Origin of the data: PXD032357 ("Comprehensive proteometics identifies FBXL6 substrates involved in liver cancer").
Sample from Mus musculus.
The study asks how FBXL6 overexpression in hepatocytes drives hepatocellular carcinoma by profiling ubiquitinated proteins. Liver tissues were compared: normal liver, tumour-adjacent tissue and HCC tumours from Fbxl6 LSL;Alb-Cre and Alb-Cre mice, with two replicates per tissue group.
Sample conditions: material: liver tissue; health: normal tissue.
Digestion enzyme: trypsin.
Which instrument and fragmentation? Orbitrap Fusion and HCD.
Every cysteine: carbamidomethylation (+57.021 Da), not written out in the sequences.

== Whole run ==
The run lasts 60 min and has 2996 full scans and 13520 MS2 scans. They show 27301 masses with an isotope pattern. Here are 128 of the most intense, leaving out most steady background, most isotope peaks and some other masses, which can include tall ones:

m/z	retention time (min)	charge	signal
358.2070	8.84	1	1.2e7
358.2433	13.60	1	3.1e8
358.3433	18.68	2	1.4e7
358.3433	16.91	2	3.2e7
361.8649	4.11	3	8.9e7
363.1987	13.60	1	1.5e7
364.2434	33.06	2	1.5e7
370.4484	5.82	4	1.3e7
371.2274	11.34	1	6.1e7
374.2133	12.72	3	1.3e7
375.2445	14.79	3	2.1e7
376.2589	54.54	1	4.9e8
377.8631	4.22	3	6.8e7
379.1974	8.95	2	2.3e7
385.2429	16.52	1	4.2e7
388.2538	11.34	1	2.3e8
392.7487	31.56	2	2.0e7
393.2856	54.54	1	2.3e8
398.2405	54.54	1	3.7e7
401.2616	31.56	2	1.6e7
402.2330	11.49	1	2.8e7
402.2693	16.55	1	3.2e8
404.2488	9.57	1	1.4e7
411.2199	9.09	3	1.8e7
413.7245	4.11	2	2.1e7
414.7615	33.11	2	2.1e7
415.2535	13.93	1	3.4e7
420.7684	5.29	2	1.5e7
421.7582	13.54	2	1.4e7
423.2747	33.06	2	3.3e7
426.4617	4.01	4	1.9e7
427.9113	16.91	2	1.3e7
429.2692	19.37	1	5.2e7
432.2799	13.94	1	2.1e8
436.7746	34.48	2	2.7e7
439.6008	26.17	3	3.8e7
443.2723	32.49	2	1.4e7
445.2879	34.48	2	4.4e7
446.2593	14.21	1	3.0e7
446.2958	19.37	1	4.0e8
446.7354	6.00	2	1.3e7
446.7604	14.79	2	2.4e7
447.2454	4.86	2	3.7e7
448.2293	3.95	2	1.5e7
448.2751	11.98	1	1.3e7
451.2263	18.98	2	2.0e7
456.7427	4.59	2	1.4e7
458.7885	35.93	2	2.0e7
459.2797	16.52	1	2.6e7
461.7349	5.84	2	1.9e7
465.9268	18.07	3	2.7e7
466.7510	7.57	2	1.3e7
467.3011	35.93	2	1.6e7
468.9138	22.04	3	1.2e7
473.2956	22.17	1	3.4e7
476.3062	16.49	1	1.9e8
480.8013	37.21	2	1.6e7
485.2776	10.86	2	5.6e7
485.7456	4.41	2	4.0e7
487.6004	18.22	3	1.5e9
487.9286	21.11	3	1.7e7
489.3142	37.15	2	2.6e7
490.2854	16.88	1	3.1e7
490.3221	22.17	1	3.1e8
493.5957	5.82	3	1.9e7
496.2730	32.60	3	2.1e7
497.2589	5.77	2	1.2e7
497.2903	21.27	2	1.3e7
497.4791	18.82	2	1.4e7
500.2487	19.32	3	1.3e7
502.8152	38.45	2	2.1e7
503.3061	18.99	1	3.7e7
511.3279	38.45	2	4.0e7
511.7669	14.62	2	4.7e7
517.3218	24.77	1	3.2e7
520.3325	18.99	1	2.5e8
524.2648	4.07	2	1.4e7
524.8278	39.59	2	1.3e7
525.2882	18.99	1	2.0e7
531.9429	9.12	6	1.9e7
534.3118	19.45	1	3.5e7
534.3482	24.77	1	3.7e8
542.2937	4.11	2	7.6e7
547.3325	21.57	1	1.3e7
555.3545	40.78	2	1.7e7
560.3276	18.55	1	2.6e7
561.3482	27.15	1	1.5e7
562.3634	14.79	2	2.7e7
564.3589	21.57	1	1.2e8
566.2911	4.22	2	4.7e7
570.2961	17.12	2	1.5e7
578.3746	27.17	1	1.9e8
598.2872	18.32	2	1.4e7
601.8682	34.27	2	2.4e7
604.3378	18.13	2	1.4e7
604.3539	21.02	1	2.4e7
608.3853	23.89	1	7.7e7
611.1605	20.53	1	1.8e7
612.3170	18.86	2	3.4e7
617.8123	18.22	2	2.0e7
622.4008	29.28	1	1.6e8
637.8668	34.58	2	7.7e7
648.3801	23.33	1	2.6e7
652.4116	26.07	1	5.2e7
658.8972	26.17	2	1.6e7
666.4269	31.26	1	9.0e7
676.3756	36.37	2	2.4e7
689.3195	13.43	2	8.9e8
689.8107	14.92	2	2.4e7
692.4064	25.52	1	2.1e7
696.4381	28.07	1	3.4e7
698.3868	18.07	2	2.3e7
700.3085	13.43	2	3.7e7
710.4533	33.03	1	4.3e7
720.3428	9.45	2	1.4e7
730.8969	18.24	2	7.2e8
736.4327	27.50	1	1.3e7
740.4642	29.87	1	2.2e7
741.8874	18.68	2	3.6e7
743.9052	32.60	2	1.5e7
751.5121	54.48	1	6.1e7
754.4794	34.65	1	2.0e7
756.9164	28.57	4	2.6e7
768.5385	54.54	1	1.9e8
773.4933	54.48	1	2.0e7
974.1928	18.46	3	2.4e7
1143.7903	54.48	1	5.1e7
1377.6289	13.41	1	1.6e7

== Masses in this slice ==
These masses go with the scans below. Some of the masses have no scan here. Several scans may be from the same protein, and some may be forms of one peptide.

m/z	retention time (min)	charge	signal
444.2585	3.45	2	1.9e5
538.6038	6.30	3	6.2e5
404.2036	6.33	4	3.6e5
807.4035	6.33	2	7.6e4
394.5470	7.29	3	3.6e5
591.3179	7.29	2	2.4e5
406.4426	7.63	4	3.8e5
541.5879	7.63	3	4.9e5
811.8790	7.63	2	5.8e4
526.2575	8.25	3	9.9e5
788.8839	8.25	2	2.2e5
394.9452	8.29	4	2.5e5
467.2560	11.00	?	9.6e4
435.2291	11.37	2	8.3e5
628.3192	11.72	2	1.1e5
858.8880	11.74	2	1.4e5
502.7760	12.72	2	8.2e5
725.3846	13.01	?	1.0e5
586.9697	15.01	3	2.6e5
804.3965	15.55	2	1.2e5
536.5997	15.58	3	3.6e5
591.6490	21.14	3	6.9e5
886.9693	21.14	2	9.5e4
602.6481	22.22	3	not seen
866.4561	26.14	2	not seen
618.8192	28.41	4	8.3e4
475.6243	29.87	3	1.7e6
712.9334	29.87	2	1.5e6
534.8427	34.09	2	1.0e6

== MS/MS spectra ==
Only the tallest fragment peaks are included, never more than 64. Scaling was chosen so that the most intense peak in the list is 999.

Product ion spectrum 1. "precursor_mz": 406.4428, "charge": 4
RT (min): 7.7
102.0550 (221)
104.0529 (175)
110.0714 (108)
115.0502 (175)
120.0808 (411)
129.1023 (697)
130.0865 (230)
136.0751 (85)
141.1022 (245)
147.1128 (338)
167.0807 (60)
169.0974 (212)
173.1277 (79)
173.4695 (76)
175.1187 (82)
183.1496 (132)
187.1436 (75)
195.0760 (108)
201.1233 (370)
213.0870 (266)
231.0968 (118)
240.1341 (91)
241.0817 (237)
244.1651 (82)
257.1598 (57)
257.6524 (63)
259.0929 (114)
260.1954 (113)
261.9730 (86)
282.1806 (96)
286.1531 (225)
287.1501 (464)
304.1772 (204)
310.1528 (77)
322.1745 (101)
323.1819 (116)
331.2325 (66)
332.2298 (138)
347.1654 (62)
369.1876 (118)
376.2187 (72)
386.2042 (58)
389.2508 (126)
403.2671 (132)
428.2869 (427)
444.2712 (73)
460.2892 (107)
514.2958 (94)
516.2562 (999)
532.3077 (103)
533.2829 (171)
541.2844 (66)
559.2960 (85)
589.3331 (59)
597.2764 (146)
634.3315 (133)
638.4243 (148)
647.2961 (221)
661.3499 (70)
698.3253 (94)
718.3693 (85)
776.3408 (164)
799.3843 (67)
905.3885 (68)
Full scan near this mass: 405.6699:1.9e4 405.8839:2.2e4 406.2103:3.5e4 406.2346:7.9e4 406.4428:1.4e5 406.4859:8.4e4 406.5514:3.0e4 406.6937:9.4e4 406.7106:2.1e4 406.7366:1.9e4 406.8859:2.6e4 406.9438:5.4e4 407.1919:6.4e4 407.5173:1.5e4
Leading candidate: FRPDMEEEEAK(+114.04)K
Match confidence: very strong, 99%
Source protein: Proteasome subunit beta type-7 (Psmb7, P70195)
Identified fragments:
102.0550,immonium E
104.0529,immonium M
120.0808,immonium F
129.1023,y1-H2O
130.0865,y1-NH3
147.1128,y1
287.1501,b2-NH3
304.1772,b2
369.1876,internal RPD
389.2508,y2
460.2892,y3
516.2562,b4
589.3331,y4
647.2961,b5
718.3693,y5
776.3408,b6
905.3885,b7

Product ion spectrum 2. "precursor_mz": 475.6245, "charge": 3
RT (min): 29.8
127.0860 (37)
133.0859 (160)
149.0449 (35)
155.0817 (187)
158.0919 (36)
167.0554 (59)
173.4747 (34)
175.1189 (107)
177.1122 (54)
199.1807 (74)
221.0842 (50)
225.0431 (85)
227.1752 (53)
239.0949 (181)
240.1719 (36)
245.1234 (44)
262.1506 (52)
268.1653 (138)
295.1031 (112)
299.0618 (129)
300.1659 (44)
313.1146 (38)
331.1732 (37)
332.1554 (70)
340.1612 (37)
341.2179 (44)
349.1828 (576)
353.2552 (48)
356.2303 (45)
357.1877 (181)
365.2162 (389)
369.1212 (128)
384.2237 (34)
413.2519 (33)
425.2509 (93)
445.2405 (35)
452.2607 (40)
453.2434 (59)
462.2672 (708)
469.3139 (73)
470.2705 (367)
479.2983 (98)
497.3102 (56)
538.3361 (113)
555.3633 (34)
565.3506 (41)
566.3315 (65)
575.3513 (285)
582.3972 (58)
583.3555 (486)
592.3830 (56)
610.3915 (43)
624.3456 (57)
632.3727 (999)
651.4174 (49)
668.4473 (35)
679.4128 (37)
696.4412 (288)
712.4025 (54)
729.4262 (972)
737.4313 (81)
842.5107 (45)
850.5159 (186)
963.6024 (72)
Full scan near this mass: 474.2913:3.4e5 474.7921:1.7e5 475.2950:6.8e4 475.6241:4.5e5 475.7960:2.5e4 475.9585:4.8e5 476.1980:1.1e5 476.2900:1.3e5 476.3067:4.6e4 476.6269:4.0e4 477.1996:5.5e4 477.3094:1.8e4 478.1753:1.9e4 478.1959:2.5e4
Leading candidate: NK(+114.04)LILPGLISSR
Match confidence: very strong, 99%
Source protein: Methanethiol oxidase (Selenbp1, P17563) (or a close relative)
Identified fragments:
127.0860,internal PG-CO
155.0817,internal PG
158.0919,y1-NH3
175.1189,y1
199.1807,internal LI-CO
227.1752,internal LI
245.1234,y2-NH3
262.1506,y2
268.1653,internal LPG
331.1732,y3-H2O
332.1554,y3-NH3
340.1612,b2-NH3
349.1828,y3
356.2303,internal K(+114.04)L
357.1877,b2
365.2162,y7^2+
445.2405,y4-NH3
452.2607,b3-H2O
453.2434,b3-NH3
462.2672,y4
469.3139,internal K(+114.04)LI
470.2705,b3
555.3633,a4
565.3506,b4-H2O
566.3315,b4-NH3
575.3513,y5
582.3972,internal K(+114.04)LIL
583.3555,b4
632.3727,y6
668.4473,a5
679.4128,b5-NH3
696.4412,b5
712.4025,y7-NH3
729.4262,y7
842.5107,y8
850.5159,b7
963.6024,b8

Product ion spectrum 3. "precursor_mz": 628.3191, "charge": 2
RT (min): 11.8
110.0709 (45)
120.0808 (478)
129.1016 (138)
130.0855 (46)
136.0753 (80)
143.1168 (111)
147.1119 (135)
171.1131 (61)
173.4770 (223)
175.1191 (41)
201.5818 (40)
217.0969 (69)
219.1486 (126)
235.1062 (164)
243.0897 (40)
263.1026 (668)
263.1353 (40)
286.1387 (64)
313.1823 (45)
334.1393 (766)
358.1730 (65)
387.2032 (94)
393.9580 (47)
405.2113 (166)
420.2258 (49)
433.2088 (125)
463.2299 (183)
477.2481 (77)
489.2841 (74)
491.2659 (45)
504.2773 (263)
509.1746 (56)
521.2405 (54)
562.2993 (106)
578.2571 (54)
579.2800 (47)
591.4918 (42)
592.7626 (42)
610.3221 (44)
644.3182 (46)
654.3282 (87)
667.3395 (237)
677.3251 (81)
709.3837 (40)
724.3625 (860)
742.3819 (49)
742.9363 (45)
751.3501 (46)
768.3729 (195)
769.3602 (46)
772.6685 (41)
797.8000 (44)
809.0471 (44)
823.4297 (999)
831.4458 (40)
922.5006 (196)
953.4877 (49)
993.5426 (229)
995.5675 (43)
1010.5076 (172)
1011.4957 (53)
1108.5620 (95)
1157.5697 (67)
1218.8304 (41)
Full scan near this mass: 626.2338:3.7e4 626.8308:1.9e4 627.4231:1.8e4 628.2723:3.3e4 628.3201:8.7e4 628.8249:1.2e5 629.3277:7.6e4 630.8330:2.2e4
Leading candidate: FDAVVGYK(+114.04)DK
Match confidence: very strong, 99%
Source protein: Estradiol 17-beta-dehydrogenase 11 (Hsd17b11, Q9EQ06)
Identified fragments:
120.0808,immonium F
129.1016,y1-H2O
130.0855,y1-NH3
136.0753,immonium Y
143.1168,internal AV-CO
147.1119,y1
171.1131,internal AV
235.1062,a2
263.1026,b2
286.1387,internal DAV
334.1393,b3
358.1730,internal K(+114.04)D
405.2113,a4
433.2088,b4
463.2299,internal GYK(+114.04)
504.2773,y3
562.2993,internal VGYK(+114.04)
578.2571,internal GYK(+114.04)D
667.3395,y4
724.3625,y5
823.4297,y6
922.5006,y7
993.5426,y8
1108.5620,y9

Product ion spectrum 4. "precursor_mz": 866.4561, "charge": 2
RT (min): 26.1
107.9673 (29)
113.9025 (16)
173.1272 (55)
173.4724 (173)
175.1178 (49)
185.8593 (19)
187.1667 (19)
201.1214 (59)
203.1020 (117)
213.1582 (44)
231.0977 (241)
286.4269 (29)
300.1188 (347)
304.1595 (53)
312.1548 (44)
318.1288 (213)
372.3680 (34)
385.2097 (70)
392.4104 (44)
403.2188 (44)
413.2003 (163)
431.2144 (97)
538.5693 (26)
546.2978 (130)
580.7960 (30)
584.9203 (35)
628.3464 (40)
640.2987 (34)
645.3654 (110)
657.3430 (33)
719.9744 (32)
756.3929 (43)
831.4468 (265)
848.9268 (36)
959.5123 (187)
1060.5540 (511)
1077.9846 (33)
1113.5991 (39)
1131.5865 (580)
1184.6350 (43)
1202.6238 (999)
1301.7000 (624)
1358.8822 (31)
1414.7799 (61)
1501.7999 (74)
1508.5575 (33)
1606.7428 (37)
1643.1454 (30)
Leading candidate: TESIVAATQWVK(+114.04)ER
Match confidence: very strong, 99%
Source protein: Retinol dehydrogenase 7 (Rdh7, O88451) (or a close relative)
Identified fragments:
173.1272,internal SI-CO
175.1178,y1
201.1214,internal SI
203.1020,a2
213.1582,internal IV
231.0977,b2
300.1188,b3-H2O
304.1595,y2
318.1288,b3
403.2188,a4
413.2003,b4-H2O
431.2144,b4
546.2978,y3
628.3464,y4-NH3
645.3654,y4
831.4468,y5
959.5123,y6
1060.5540,y7
1113.5991,y8-H2O
1131.5865,y8
1184.6350,y9-H2O
1202.6238,y9
1301.7000,y10
1414.7799,y11
1501.7999,y12

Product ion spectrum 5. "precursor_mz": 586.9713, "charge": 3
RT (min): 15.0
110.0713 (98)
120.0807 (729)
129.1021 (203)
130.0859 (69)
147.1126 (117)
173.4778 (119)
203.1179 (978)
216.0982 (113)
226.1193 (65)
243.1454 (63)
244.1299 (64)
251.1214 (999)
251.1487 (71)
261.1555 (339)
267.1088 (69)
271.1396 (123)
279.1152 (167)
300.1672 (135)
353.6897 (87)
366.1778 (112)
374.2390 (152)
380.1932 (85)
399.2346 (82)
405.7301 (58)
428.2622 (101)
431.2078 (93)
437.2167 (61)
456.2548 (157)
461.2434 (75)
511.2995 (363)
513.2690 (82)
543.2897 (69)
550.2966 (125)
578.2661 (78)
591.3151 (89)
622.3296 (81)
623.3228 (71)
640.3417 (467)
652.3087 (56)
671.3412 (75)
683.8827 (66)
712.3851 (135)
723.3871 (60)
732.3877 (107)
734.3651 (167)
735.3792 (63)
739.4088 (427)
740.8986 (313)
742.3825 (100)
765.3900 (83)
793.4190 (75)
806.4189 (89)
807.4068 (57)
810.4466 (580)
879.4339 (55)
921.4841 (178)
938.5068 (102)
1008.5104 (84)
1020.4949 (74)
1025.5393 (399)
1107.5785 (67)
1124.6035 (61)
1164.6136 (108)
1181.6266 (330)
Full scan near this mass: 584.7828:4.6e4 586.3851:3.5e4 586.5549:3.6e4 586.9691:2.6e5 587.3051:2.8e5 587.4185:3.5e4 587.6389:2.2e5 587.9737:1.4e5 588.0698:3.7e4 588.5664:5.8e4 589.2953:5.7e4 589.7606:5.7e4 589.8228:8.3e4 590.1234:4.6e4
Leading candidate: FMGK(+114.04)GVSQAVEHINK
Match confidence: very strong, 99%
Source protein: Alpha-enolase (Eno1, P17182)
Identified fragments:
110.0713,immonium H
120.0807,immonium F
129.1021,y1-H2O
130.0859,y1-NH3
147.1126,y1
216.0982,internal SQ
243.1454,y2-H2O
244.1299,y2-NH3
251.1214,a2
251.1487,internal HI
261.1555,y2
267.1088,internal EH
279.1152,b2
300.1672,internal GK(+114.04)
366.1778,internal VEH
374.2390,y3
380.1932,internal EHI
399.2346,internal K(+114.04)GV
405.7301,y7^2+
431.2078,internal MGK(+114.04)
437.2167,internal AVEH
456.2548,internal GK(+114.04)GV
461.2434,y8-NH3^2+
511.2995,y4
513.2690,y9^2+
591.3151,y11^2+
622.3296,y5-H2O
623.3228,y5-NH3
640.3417,y5
712.3851,y12^2+
732.3877,y13-NH3^2+
734.3651,b6
739.4088,y6
740.8986,y13^2+
793.4190,y7-NH3
806.4189,y14^2+
810.4466,y7
921.4841,y8-NH3
938.5068,y8
1008.5104,y9-NH3
1020.4949,b9
1025.5393,y9
1107.5785,y10-NH3
1124.6035,y10
1164.6136,y11-NH3
1181.6266,y11

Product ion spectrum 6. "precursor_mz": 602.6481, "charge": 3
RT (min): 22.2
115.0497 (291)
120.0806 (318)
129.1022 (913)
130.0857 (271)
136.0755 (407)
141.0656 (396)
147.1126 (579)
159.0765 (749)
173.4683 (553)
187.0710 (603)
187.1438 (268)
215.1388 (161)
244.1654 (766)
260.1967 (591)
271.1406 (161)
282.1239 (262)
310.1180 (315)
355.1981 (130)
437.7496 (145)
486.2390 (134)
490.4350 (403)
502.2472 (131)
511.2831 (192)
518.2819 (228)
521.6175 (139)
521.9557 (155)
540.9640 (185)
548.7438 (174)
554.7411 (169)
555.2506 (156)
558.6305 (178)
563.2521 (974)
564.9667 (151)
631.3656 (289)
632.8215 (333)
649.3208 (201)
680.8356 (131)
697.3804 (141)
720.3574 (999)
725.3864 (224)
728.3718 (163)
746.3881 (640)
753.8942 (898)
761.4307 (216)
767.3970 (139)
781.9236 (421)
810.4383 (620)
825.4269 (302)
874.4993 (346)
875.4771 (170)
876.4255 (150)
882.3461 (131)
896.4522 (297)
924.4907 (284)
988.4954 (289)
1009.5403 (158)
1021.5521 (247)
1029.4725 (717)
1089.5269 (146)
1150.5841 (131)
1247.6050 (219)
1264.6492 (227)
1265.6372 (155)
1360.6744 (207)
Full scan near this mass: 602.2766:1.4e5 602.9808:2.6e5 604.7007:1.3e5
Leading candidate: GEIK(+114.04)NEFKDIEEIK
Match confidence: very strong, 99%
Source protein: Gap junction beta-2 protein (Gjb2, Q00977)
Identified fragments:
120.0806,immonium F
129.1022,y1-H2O
130.0857,y1-NH3
147.1126,y1
159.0765,a2
187.0710,b2
260.1967,y2
437.7496,y7^2+
511.2831,y8^2+
518.2819,y4
631.3656,y5
632.8215,y10^2+
728.3718,y6-H2O
746.3881,y6
753.8942,y11^2+
810.4383,y12^2+
874.4993,y7
1021.5521,y8
1150.5841,y9
1247.6050,y10-NH3
1264.6492,y10

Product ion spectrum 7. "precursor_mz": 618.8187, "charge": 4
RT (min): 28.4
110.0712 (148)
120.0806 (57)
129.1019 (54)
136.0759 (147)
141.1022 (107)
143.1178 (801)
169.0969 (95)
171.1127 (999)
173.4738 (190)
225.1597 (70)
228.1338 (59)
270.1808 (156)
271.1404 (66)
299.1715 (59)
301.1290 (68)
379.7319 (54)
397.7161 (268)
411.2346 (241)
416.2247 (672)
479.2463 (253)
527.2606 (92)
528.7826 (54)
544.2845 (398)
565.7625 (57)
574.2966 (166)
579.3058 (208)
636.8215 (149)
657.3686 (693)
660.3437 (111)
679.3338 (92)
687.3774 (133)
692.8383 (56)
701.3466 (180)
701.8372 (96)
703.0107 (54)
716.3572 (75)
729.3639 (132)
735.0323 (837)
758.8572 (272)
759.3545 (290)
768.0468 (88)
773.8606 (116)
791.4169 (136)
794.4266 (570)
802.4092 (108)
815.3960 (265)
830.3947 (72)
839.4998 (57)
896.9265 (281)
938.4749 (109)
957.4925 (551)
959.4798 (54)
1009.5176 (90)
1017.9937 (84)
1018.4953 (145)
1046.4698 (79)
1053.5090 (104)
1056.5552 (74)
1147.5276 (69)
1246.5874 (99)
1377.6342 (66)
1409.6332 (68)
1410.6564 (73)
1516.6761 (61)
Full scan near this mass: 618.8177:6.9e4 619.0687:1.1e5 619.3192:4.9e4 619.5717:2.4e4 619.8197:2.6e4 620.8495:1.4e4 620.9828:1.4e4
Leading candidate: AVVPAK(+114.04)YLDEDTVYHLQPSGR
Match confidence: very strong, 99%
Source protein: S-adenosylmethionine synthase isoform type-1 (Mat1a, Q91X83)
Identified fragments:
110.0712,immonium H
136.0759,immonium Y
141.1022,internal PA-CO
143.1178,a2
169.0969,internal PA
171.1127,b2
270.1808,b3
301.1290,internal YH
397.7161,y7^2+
411.2346,internal PAK(+114.04)
416.2247,y4
479.2463,y8^2+
527.2606,y5-NH3
528.7826,y9^2+
544.2845,y5
574.2966,internal PAK(+114.04)Y
579.3058,y10^2+
636.8215,y11^2+
657.3686,y6
687.3774,internal PAK(+114.04)YL
692.8383,y12-NH3^2+
701.3466,y12^2+
735.0323,y18^3+
758.8572,y13^2+
759.3545,y13^2+ isotope
768.0468,y19^3+
794.4266,y7
802.4092,internal PAK(+114.04)YLD
815.3960,y14^2+
896.9265,y15^2+
957.4925,y8
1017.9937,y16^2+
1018.4953,y16^2+ isotope
1053.5090,y17^2+
1056.5552,y9

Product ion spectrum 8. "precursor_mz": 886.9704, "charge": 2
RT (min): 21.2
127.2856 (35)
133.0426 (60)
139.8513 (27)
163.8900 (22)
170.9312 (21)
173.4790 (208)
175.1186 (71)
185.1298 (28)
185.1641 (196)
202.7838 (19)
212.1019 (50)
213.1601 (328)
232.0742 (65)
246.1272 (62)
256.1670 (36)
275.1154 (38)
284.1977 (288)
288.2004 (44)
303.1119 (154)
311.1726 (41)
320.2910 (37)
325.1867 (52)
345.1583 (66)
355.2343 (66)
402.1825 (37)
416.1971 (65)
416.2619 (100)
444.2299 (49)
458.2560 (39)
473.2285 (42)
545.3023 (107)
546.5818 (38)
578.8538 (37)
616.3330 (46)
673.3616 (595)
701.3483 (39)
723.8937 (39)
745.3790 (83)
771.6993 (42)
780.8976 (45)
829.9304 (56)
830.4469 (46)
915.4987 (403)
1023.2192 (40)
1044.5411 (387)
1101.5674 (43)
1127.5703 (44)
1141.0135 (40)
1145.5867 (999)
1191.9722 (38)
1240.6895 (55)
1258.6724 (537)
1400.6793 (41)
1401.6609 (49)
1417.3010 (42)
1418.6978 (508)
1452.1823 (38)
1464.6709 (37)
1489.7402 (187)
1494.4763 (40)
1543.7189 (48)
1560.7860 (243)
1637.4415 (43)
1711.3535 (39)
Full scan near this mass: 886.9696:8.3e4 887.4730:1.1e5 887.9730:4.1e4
Leading candidate: VLAACLTEK(+114.04)GAEQLR
Match confidence: very strong, 99%
Source protein: Retinol dehydrogenase 7 (Rdh7, O88451)
Identified fragments:
133.0426,immonium C(cam)
175.1186,y1
185.1298,internal LA
185.1641,a2
213.1601,b2
232.0742,internal AC
256.1670,internal LAA
284.1977,b3
288.2004,y2
303.1119,internal AAC
345.1583,internal ACL
355.2343,b4
416.1971,internal LAAC
416.2619,y3
458.2560,y7^2+
545.3023,y4
616.3330,y5
673.3616,y6
701.3483,y11-NH3^2+
745.3790,y12^2+
780.8976,y13^2+
915.4987,y7
1044.5411,y8
1127.5703,y9-H2O
1145.5867,y9
1258.6724,y10
1400.6793,y11-H2O
1401.6609,y11-NH3
1418.6978,y11
1489.7402,y12
1560.7860,y13

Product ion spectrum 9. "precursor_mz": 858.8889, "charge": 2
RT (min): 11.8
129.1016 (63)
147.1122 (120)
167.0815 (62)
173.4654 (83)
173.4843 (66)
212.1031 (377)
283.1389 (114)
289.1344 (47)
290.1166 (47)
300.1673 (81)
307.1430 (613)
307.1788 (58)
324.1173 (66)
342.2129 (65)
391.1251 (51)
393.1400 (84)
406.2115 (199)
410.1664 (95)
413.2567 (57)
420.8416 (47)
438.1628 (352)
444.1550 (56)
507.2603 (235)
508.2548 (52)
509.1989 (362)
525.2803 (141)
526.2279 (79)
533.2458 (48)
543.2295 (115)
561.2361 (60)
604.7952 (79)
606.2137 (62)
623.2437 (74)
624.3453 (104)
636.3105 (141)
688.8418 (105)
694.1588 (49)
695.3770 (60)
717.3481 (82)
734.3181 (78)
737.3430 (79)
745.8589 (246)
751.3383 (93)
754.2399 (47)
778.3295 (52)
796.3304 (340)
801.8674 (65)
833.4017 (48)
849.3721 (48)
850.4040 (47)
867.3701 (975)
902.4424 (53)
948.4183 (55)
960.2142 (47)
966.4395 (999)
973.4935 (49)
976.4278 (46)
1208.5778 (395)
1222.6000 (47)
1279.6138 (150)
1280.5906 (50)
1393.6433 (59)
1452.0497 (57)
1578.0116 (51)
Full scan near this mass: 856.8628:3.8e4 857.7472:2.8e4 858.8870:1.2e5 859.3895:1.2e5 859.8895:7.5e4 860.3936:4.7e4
Leading candidate: (-17.03)-QDPNAK(+114.04)VACETVCK
Match confidence: very strong, 99%
Source protein: S-adenosylmethionine synthase isoform type-1 (Mat1a, Q91X83)
Identified fragments:
129.1016,y1-H2O
147.1122,y1
212.1031,internal PN
283.1389,internal PNA
289.1344,y2-H2O
290.1166,y2-NH3
307.1430,y2
324.1173,b3
342.2129,internal K(+114.04)V
391.1251,internal CET
406.2115,y3
410.1664,a4
438.1628,b4
507.2603,y4
509.1989,b5
525.2803,internal PNAK(+114.04)
604.7952,y9^2+
624.3453,internal PNAK(+114.04)V
734.3181,b6-NH3
737.3430,y12-NH3^2+
745.8589,y12^2+
751.3383,b6
778.3295,y6-H2O
796.3304,y6
850.4040,b7
867.3701,y7
948.4183,y8-H2O
966.4395,y8
1208.5778,y9
1279.6138,y10
1393.6433,y11

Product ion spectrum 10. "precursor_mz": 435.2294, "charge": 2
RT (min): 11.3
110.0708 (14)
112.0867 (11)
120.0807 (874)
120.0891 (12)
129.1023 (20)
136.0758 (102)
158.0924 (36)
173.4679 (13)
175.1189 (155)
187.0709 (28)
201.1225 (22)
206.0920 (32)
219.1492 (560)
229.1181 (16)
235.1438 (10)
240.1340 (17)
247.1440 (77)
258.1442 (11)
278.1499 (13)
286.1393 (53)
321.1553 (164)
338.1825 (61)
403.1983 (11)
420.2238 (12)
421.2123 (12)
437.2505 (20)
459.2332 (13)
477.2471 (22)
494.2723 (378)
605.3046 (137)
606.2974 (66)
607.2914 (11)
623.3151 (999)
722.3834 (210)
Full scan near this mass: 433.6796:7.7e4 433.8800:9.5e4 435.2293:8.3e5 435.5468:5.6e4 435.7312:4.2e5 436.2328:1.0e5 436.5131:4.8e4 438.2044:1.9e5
Leading candidate: FVEGVYR
Match confidence: very strong, 99%
Source protein: Transthyretin (Ttr, P07309)
Identified fragments:
112.0867,immonium R-NH3
120.0807,immonium F
136.0758,immonium Y
158.0924,y1-NH3
175.1189,y1
187.0709,internal EG
201.1225,internal VE-CO
219.1492,a2
229.1181,internal VE
247.1440,b2
286.1393,internal VEG
321.1553,y2-NH3
338.1825,y2
420.2238,y3-NH3
437.2505,y3
477.2471,y4-NH3
494.2723,y4
605.3046,y5-H2O
623.3151,y5
722.3834,y6

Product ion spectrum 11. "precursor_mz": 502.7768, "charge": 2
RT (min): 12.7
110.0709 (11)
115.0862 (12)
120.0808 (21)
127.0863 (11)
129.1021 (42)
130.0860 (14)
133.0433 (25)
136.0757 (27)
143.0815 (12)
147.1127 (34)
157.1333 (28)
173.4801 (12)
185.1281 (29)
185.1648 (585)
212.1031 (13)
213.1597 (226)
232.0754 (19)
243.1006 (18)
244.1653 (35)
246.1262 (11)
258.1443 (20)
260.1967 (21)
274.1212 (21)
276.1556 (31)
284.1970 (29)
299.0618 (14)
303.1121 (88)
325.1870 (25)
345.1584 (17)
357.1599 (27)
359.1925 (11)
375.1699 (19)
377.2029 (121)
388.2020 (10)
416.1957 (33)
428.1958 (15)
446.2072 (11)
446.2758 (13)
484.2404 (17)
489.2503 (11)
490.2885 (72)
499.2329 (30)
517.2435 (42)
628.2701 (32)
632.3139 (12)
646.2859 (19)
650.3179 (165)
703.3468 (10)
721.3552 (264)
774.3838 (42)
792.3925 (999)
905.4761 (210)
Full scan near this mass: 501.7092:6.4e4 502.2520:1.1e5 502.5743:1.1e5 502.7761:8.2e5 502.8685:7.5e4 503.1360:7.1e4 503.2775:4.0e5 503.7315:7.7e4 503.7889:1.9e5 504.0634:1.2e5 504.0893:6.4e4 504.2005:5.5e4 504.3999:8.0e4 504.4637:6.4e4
Relative to scan 8, the neutral mass is about 768.39 Da lighter. The peaks in common include scan 8's b2 and b3. Shifted by that mass: that scan's y7 to 147.1127 (y1 here), y8 to 276.1556 (y2 here), y9 to 377.2029 (y3 here), y10 to 490.2885 (y4 here), y11 to 650.3179 (y5 here).
Leading candidate: VLAACLTEK
Match confidence: very strong, 99%
Source protein: Retinol dehydrogenase 7 (Rdh7, O88451) (or a close relative)
Identified fragments:
115.0862,internal AA-CO
129.1021,y1-H2O
130.0860,y1-NH3
133.0433,immonium C(cam)
143.0815,internal AA
147.1127,y1
157.1333,internal LA-CO
185.1281,internal LA
185.1648,a2
213.1597,b2
232.0754,internal AC
246.1262,internal CL-CO
258.1443,y2-H2O
274.1212,internal CL
276.1556,y2
284.1970,b3
303.1121,internal AAC
345.1584,internal ACL
357.1599,internal CLT-H2O
359.1925,y3-H2O
375.1699,internal CLT
377.2029,y3
416.1957,internal LAAC
446.2072,internal ACLT
490.2885,y4
632.3139,y5-H2O
650.3179,y5
703.3468,y6-H2O
721.3552,y6
774.3838,y7-H2O
792.3925,y7
905.4761,y8

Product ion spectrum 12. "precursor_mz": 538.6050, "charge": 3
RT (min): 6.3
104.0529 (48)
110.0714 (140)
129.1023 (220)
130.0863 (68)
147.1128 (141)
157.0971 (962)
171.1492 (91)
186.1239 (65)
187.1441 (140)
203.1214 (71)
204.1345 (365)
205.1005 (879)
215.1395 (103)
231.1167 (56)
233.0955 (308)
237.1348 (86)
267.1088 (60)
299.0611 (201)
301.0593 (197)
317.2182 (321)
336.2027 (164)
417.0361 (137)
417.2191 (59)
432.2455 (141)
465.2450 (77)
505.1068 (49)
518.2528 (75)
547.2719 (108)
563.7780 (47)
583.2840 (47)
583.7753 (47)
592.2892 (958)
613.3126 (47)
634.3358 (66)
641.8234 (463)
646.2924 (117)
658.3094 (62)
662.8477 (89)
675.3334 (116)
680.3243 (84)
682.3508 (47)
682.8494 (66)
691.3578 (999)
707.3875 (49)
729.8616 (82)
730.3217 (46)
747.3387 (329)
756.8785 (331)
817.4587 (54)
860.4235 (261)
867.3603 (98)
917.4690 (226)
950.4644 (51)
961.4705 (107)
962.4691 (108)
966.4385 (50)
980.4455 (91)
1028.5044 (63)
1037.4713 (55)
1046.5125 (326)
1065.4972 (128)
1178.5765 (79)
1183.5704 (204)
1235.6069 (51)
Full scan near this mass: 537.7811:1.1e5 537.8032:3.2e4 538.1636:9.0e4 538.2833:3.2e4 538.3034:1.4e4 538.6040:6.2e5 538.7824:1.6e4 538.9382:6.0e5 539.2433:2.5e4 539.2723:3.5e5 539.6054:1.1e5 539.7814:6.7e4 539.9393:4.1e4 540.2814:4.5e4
Leading candidate: TMVVHEK(+114.04)QDDLGK
Match confidence: very strong, 99%
Source protein: Superoxide dismutase [Cu-Zn] (Sod1, P08228)
Identified fragments:
104.0529,immonium M
110.0714,immonium H
129.1023,y1-H2O
130.0863,y1-NH3
147.1128,y1
186.1239,y2-H2O
203.1214,internal MV-CO
204.1345,y2
205.1005,a2
231.1167,internal MV
233.0955,b2
237.1348,internal VH
267.1088,internal HE
317.2182,y3
336.2027,internal VVH
432.2455,y4
465.2450,internal VVHE
547.2719,y5
583.2840,y9-H2O^2+
583.7753,y9-NH3^2+
592.2892,y9^2+
641.8234,y10^2+
658.3094,y6-NH3
675.3334,y6
682.3508,y11-H2O^2+
682.8494,y11-NH3^2+
691.3578,y11^2+
756.8785,y12^2+
917.4690,y7
1028.5044,y8-H2O
1046.5125,y8
1183.5704,y9

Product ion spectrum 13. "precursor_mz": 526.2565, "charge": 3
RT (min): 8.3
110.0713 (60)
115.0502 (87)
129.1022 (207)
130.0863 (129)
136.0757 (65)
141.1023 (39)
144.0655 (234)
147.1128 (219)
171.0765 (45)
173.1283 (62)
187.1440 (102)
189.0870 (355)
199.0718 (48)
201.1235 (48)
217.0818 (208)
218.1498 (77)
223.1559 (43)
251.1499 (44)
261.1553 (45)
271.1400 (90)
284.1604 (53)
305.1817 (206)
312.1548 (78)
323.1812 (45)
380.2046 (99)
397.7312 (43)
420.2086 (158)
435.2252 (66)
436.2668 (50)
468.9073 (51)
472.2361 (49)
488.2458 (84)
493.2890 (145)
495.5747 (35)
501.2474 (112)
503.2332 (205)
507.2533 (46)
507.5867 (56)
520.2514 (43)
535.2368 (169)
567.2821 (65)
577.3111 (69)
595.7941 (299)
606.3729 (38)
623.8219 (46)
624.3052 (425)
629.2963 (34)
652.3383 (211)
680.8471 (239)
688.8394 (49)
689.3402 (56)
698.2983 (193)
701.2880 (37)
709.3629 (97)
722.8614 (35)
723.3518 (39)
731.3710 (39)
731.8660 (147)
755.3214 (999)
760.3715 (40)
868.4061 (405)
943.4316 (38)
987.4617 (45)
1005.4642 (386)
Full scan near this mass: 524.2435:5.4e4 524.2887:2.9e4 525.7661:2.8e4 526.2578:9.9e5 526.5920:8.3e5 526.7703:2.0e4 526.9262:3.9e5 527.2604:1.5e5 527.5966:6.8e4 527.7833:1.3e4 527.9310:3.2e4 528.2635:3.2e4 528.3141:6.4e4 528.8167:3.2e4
Leading candidate: DTIK(+114.04)HIGYDDSAK
Match confidence: very strong, 99%
Source protein: S-adenosylmethionine synthase isoform type-1 (Mat1a, Q91X83)
Identified fragments:
110.0713,immonium H
129.1022,y1-H2O
130.0863,y1-NH3
136.0757,immonium Y
147.1128,y1
189.0870,a2
199.0718,b2-H2O
201.1235,y2-NH3
217.0818,b2
218.1498,y2
223.1559,internal HI-CO
251.1499,internal HI
305.1817,y3
312.1548,b3-H2O
380.2046,internal K(+114.04)H
420.2086,y4
493.2890,internal IK(+114.04)H
503.2332,y9^2+
520.2514,precursor-H2O^3+
535.2368,y5
606.3729,internal IK(+114.04)HI
624.3052,y10^2+
680.8471,y11^2+
698.2983,y6
709.3629,b5
722.8614,y12-NH3^2+
731.3710,y12^2+
755.3214,y7
868.4061,y8
987.4617,y9-H2O
1005.4642,y9

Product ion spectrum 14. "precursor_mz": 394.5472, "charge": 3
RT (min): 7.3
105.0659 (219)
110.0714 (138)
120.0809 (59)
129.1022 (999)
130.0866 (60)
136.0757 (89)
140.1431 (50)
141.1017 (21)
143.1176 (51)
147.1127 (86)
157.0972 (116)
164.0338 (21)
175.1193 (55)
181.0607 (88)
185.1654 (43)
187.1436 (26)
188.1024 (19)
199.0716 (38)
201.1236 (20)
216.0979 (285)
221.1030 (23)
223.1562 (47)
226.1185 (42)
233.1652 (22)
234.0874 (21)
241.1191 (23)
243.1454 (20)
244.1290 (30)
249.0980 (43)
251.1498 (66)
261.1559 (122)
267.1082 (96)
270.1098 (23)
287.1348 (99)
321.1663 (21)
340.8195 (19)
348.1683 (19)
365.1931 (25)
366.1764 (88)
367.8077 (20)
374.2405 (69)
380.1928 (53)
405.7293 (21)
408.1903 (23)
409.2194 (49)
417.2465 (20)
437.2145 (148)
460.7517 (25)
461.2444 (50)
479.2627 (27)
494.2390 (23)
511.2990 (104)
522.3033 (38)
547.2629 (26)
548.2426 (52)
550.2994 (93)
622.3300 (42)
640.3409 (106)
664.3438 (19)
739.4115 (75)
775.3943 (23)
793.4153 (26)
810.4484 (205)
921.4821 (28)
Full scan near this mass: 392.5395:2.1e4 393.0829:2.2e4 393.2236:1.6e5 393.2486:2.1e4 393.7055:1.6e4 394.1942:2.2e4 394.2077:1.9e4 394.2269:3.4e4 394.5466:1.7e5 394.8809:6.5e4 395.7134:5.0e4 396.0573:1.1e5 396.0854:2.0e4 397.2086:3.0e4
Relative to scan 5, this peptide measures about 577.27 Da lighter. Shared peaks include that scan's y1, y2, y3, y4, y5, y6, y7 and y7^2+. Moved by the same mass: that scan's b6 to 157.0972 (b2 here).
Leading candidate: GVSQAVEHINK
Match confidence: very strong, 99%
Source protein: Alpha-enolase (Eno1, P17182)
Identified fragments:
110.0714,immonium H
129.1022,a2
130.0866,y1-NH3
147.1127,y1
157.0972,b2
188.1024,internal SQ-CO
216.0979,internal SQ
223.1562,internal HI-CO
226.1185,b3-H2O
243.1454,y2-H2O
244.1290,b3
249.0980,internal EH-H2O
251.1498,internal HI
261.1559,y2
267.1082,internal EH
287.1348,internal SQA
348.1683,internal VEH-H2O
365.1931,internal HIN
366.1764,internal VEH
374.2405,y3
380.1928,internal EHI
405.7293,y7^2+
437.2145,internal AVEH
460.7517,y8-H2O^2+
461.2444,b9^2+
479.2627,internal VEHI
494.2390,internal EHIN
511.2990,y4
622.3300,y5-H2O
640.3409,y5
739.4115,y6
793.4153,y7-NH3
810.4484,y7
921.4821,b9

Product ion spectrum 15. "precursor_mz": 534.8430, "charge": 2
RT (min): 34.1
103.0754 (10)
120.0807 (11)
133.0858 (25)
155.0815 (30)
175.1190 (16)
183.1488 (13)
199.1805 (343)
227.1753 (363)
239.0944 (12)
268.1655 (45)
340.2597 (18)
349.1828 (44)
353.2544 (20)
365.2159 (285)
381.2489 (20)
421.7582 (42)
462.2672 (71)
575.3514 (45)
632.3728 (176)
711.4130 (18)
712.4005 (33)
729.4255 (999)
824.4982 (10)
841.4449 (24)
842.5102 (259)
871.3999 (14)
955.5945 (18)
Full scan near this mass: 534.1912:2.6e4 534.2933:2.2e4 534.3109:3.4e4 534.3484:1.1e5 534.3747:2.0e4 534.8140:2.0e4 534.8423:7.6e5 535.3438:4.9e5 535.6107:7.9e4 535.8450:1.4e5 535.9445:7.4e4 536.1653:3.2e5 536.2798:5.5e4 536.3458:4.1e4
Against scan 2, the neutral mass is about 356.18 Da lighter. The peaks in common include that scan's y1, y3, y4, y5, y6, y7, y7^2+ and y8. Shifted by that mass: that scan's b4 to 227.1753 (b2 here), b5 to 340.2597 (b3 here).
Leading candidate: LILPGLISSR
Match confidence: very strong, 99%
Source protein: Methanethiol oxidase (Selenbp1, P17563) (or a close relative)
Identified fragments:
155.0815,internal PG
175.1190,y1
199.1805,a2
227.1753,b2
268.1655,internal LPG
340.2597,b3
349.1828,y3
365.2159,y7^2+
381.2489,internal ILPG
421.7582,y8^2+
462.2672,y4
575.3514,y5
632.3728,y6
711.4130,y7-H2O
712.4005,y7-NH3
729.4255,y7
824.4982,y8-H2O
842.5102,y8
955.5945,y9

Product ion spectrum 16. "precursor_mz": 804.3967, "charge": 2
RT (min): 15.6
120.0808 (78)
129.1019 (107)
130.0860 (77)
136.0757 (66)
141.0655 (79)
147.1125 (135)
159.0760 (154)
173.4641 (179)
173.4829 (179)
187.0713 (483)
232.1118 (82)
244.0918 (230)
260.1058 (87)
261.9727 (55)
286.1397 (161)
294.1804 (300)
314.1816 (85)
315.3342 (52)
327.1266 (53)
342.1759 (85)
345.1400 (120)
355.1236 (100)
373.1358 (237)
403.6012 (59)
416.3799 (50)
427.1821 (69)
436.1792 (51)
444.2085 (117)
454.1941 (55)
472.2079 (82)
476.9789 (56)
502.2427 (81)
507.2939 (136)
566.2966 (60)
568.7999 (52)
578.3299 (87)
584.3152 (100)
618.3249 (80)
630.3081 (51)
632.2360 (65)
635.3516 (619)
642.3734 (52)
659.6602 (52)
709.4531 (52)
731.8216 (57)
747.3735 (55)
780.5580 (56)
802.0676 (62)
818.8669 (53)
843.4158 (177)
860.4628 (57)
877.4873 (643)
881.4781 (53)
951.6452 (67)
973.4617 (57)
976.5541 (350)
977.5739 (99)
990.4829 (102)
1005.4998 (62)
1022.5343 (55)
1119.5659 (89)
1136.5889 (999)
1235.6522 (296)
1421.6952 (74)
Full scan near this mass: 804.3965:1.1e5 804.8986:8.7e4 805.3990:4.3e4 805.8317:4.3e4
Leading candidate: GEGEVCVK(+114.04)GANVFK
Match confidence: very strong, 99%
Source protein: Long-chain-fatty-acid--CoA ligase 1 (Acsl1, P41216)
Identified fragments:
120.0808,immonium F
129.1019,y1-H2O
130.0860,y1-NH3
147.1125,y1
159.0760,a2
187.0713,b2
232.1118,internal VC-CO
244.0918,b3
260.1058,internal VC
286.1397,internal GEV
294.1804,y2
342.1759,internal GANV
345.1400,a4
355.1236,b4-H2O
373.1358,b4
444.2085,a5
454.1941,b5-H2O
472.2079,b5
502.2427,internal CVK(+114.04)
507.2939,y4
568.7999,y9^2+
578.3299,y5
618.3249,y10^2+
632.2360,b6
635.3516,y6
860.4628,y7-NH3
877.4873,y7
976.5541,y8
1119.5659,y9-NH3
1136.5889,y9
1235.6522,y10

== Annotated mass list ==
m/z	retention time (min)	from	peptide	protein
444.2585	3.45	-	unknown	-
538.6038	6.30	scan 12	TMVVHEK(+114.04)QDDLGK	Sod1
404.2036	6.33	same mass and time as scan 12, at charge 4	TMVVHEK(+114.04)QDDLGK	Sod1
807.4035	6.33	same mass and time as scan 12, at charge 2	TMVVHEK(+114.04)QDDLGK	Sod1
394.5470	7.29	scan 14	GVSQAVEHINK	Eno1
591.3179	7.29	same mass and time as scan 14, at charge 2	GVSQAVEHINK	Eno1
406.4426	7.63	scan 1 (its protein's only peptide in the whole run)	FRPDMEEEEAK(+114.04)K	Psmb7 (rests on one peptide)
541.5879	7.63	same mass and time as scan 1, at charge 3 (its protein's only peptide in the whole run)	FRPDMEEEEAK(+114.04)K	Psmb7 (rests on one peptide)
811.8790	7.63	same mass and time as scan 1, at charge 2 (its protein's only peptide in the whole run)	FRPDMEEEEAK(+114.04)K	Psmb7 (rests on one peptide)
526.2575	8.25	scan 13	DTIK(+114.04)HIGYDDSAK	Mat1a
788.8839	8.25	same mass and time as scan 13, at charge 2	DTIK(+114.04)HIGYDDSAK	Mat1a
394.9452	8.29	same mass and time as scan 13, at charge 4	DTIK(+114.04)HIGYDDSAK	Mat1a
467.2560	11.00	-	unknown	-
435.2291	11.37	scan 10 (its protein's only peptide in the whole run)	FVEGVYR	Ttr (rests on one peptide)
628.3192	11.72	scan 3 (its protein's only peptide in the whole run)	FDAVVGYK(+114.04)DK	Hsd17b11 (rests on one peptide)
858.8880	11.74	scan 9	(-17.03)-QDPNAK(+114.04)VACETVCK	Mat1a
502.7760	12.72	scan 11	VLAACLTEK	Rdh7 (or a close relative)
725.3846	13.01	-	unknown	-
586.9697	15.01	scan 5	FMGK(+114.04)GVSQAVEHINK	Eno1
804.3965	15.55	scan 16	GEGEVCVK(+114.04)GANVFK	Acsl1
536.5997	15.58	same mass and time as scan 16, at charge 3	GEGEVCVK(+114.04)GANVFK	Acsl1
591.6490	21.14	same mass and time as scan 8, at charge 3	VLAACLTEK(+114.04)GAEQLR	Rdh7
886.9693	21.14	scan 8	VLAACLTEK(+114.04)GAEQLR	Rdh7
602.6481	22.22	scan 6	GEIK(+114.04)NEFKDIEEIK	Gjb2
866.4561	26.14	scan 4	TESIVAATQWVK(+114.04)ER	Rdh7 (or a close relative)
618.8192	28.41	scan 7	AVVPAK(+114.04)YLDEDTVYHLQPSGR	Mat1a
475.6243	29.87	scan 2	NK(+114.04)LILPGLISSR	Selenbp1 (or a close relative)
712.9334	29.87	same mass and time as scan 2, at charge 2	NK(+114.04)LILPGLISSR	Selenbp1 (or a close relative)
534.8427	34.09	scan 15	LILPGLISSR	Selenbp1 (or a close relative)

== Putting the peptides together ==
- Scans 2 and 15: 2 peptides of Methanethiol oxidase (Selenbp1, P17563). These scans cover residues 92-103 of its 472 residues. Each could also come from a close relative.
- Scans 4, 8 and 11: 3 peptides of Retinol dehydrogenase 7 (Rdh7, O88451). These scans cover residues 56-70 and 87-100 of its 316 residues. 2 of the peptides could also come from a close relative.
- Scans 5 and 14: 2 peptides of Alpha-enolase (Eno1, P17182). These scans cover residues 57-71 of its 434 residues.
- Scans 7, 9 and 13: 3 peptides of S-adenosylmethionine synthase isoform type-1 (Mat1a, Q91X83). These scans cover residues 49-62, 86-98 and 230-250 of its 396 residues.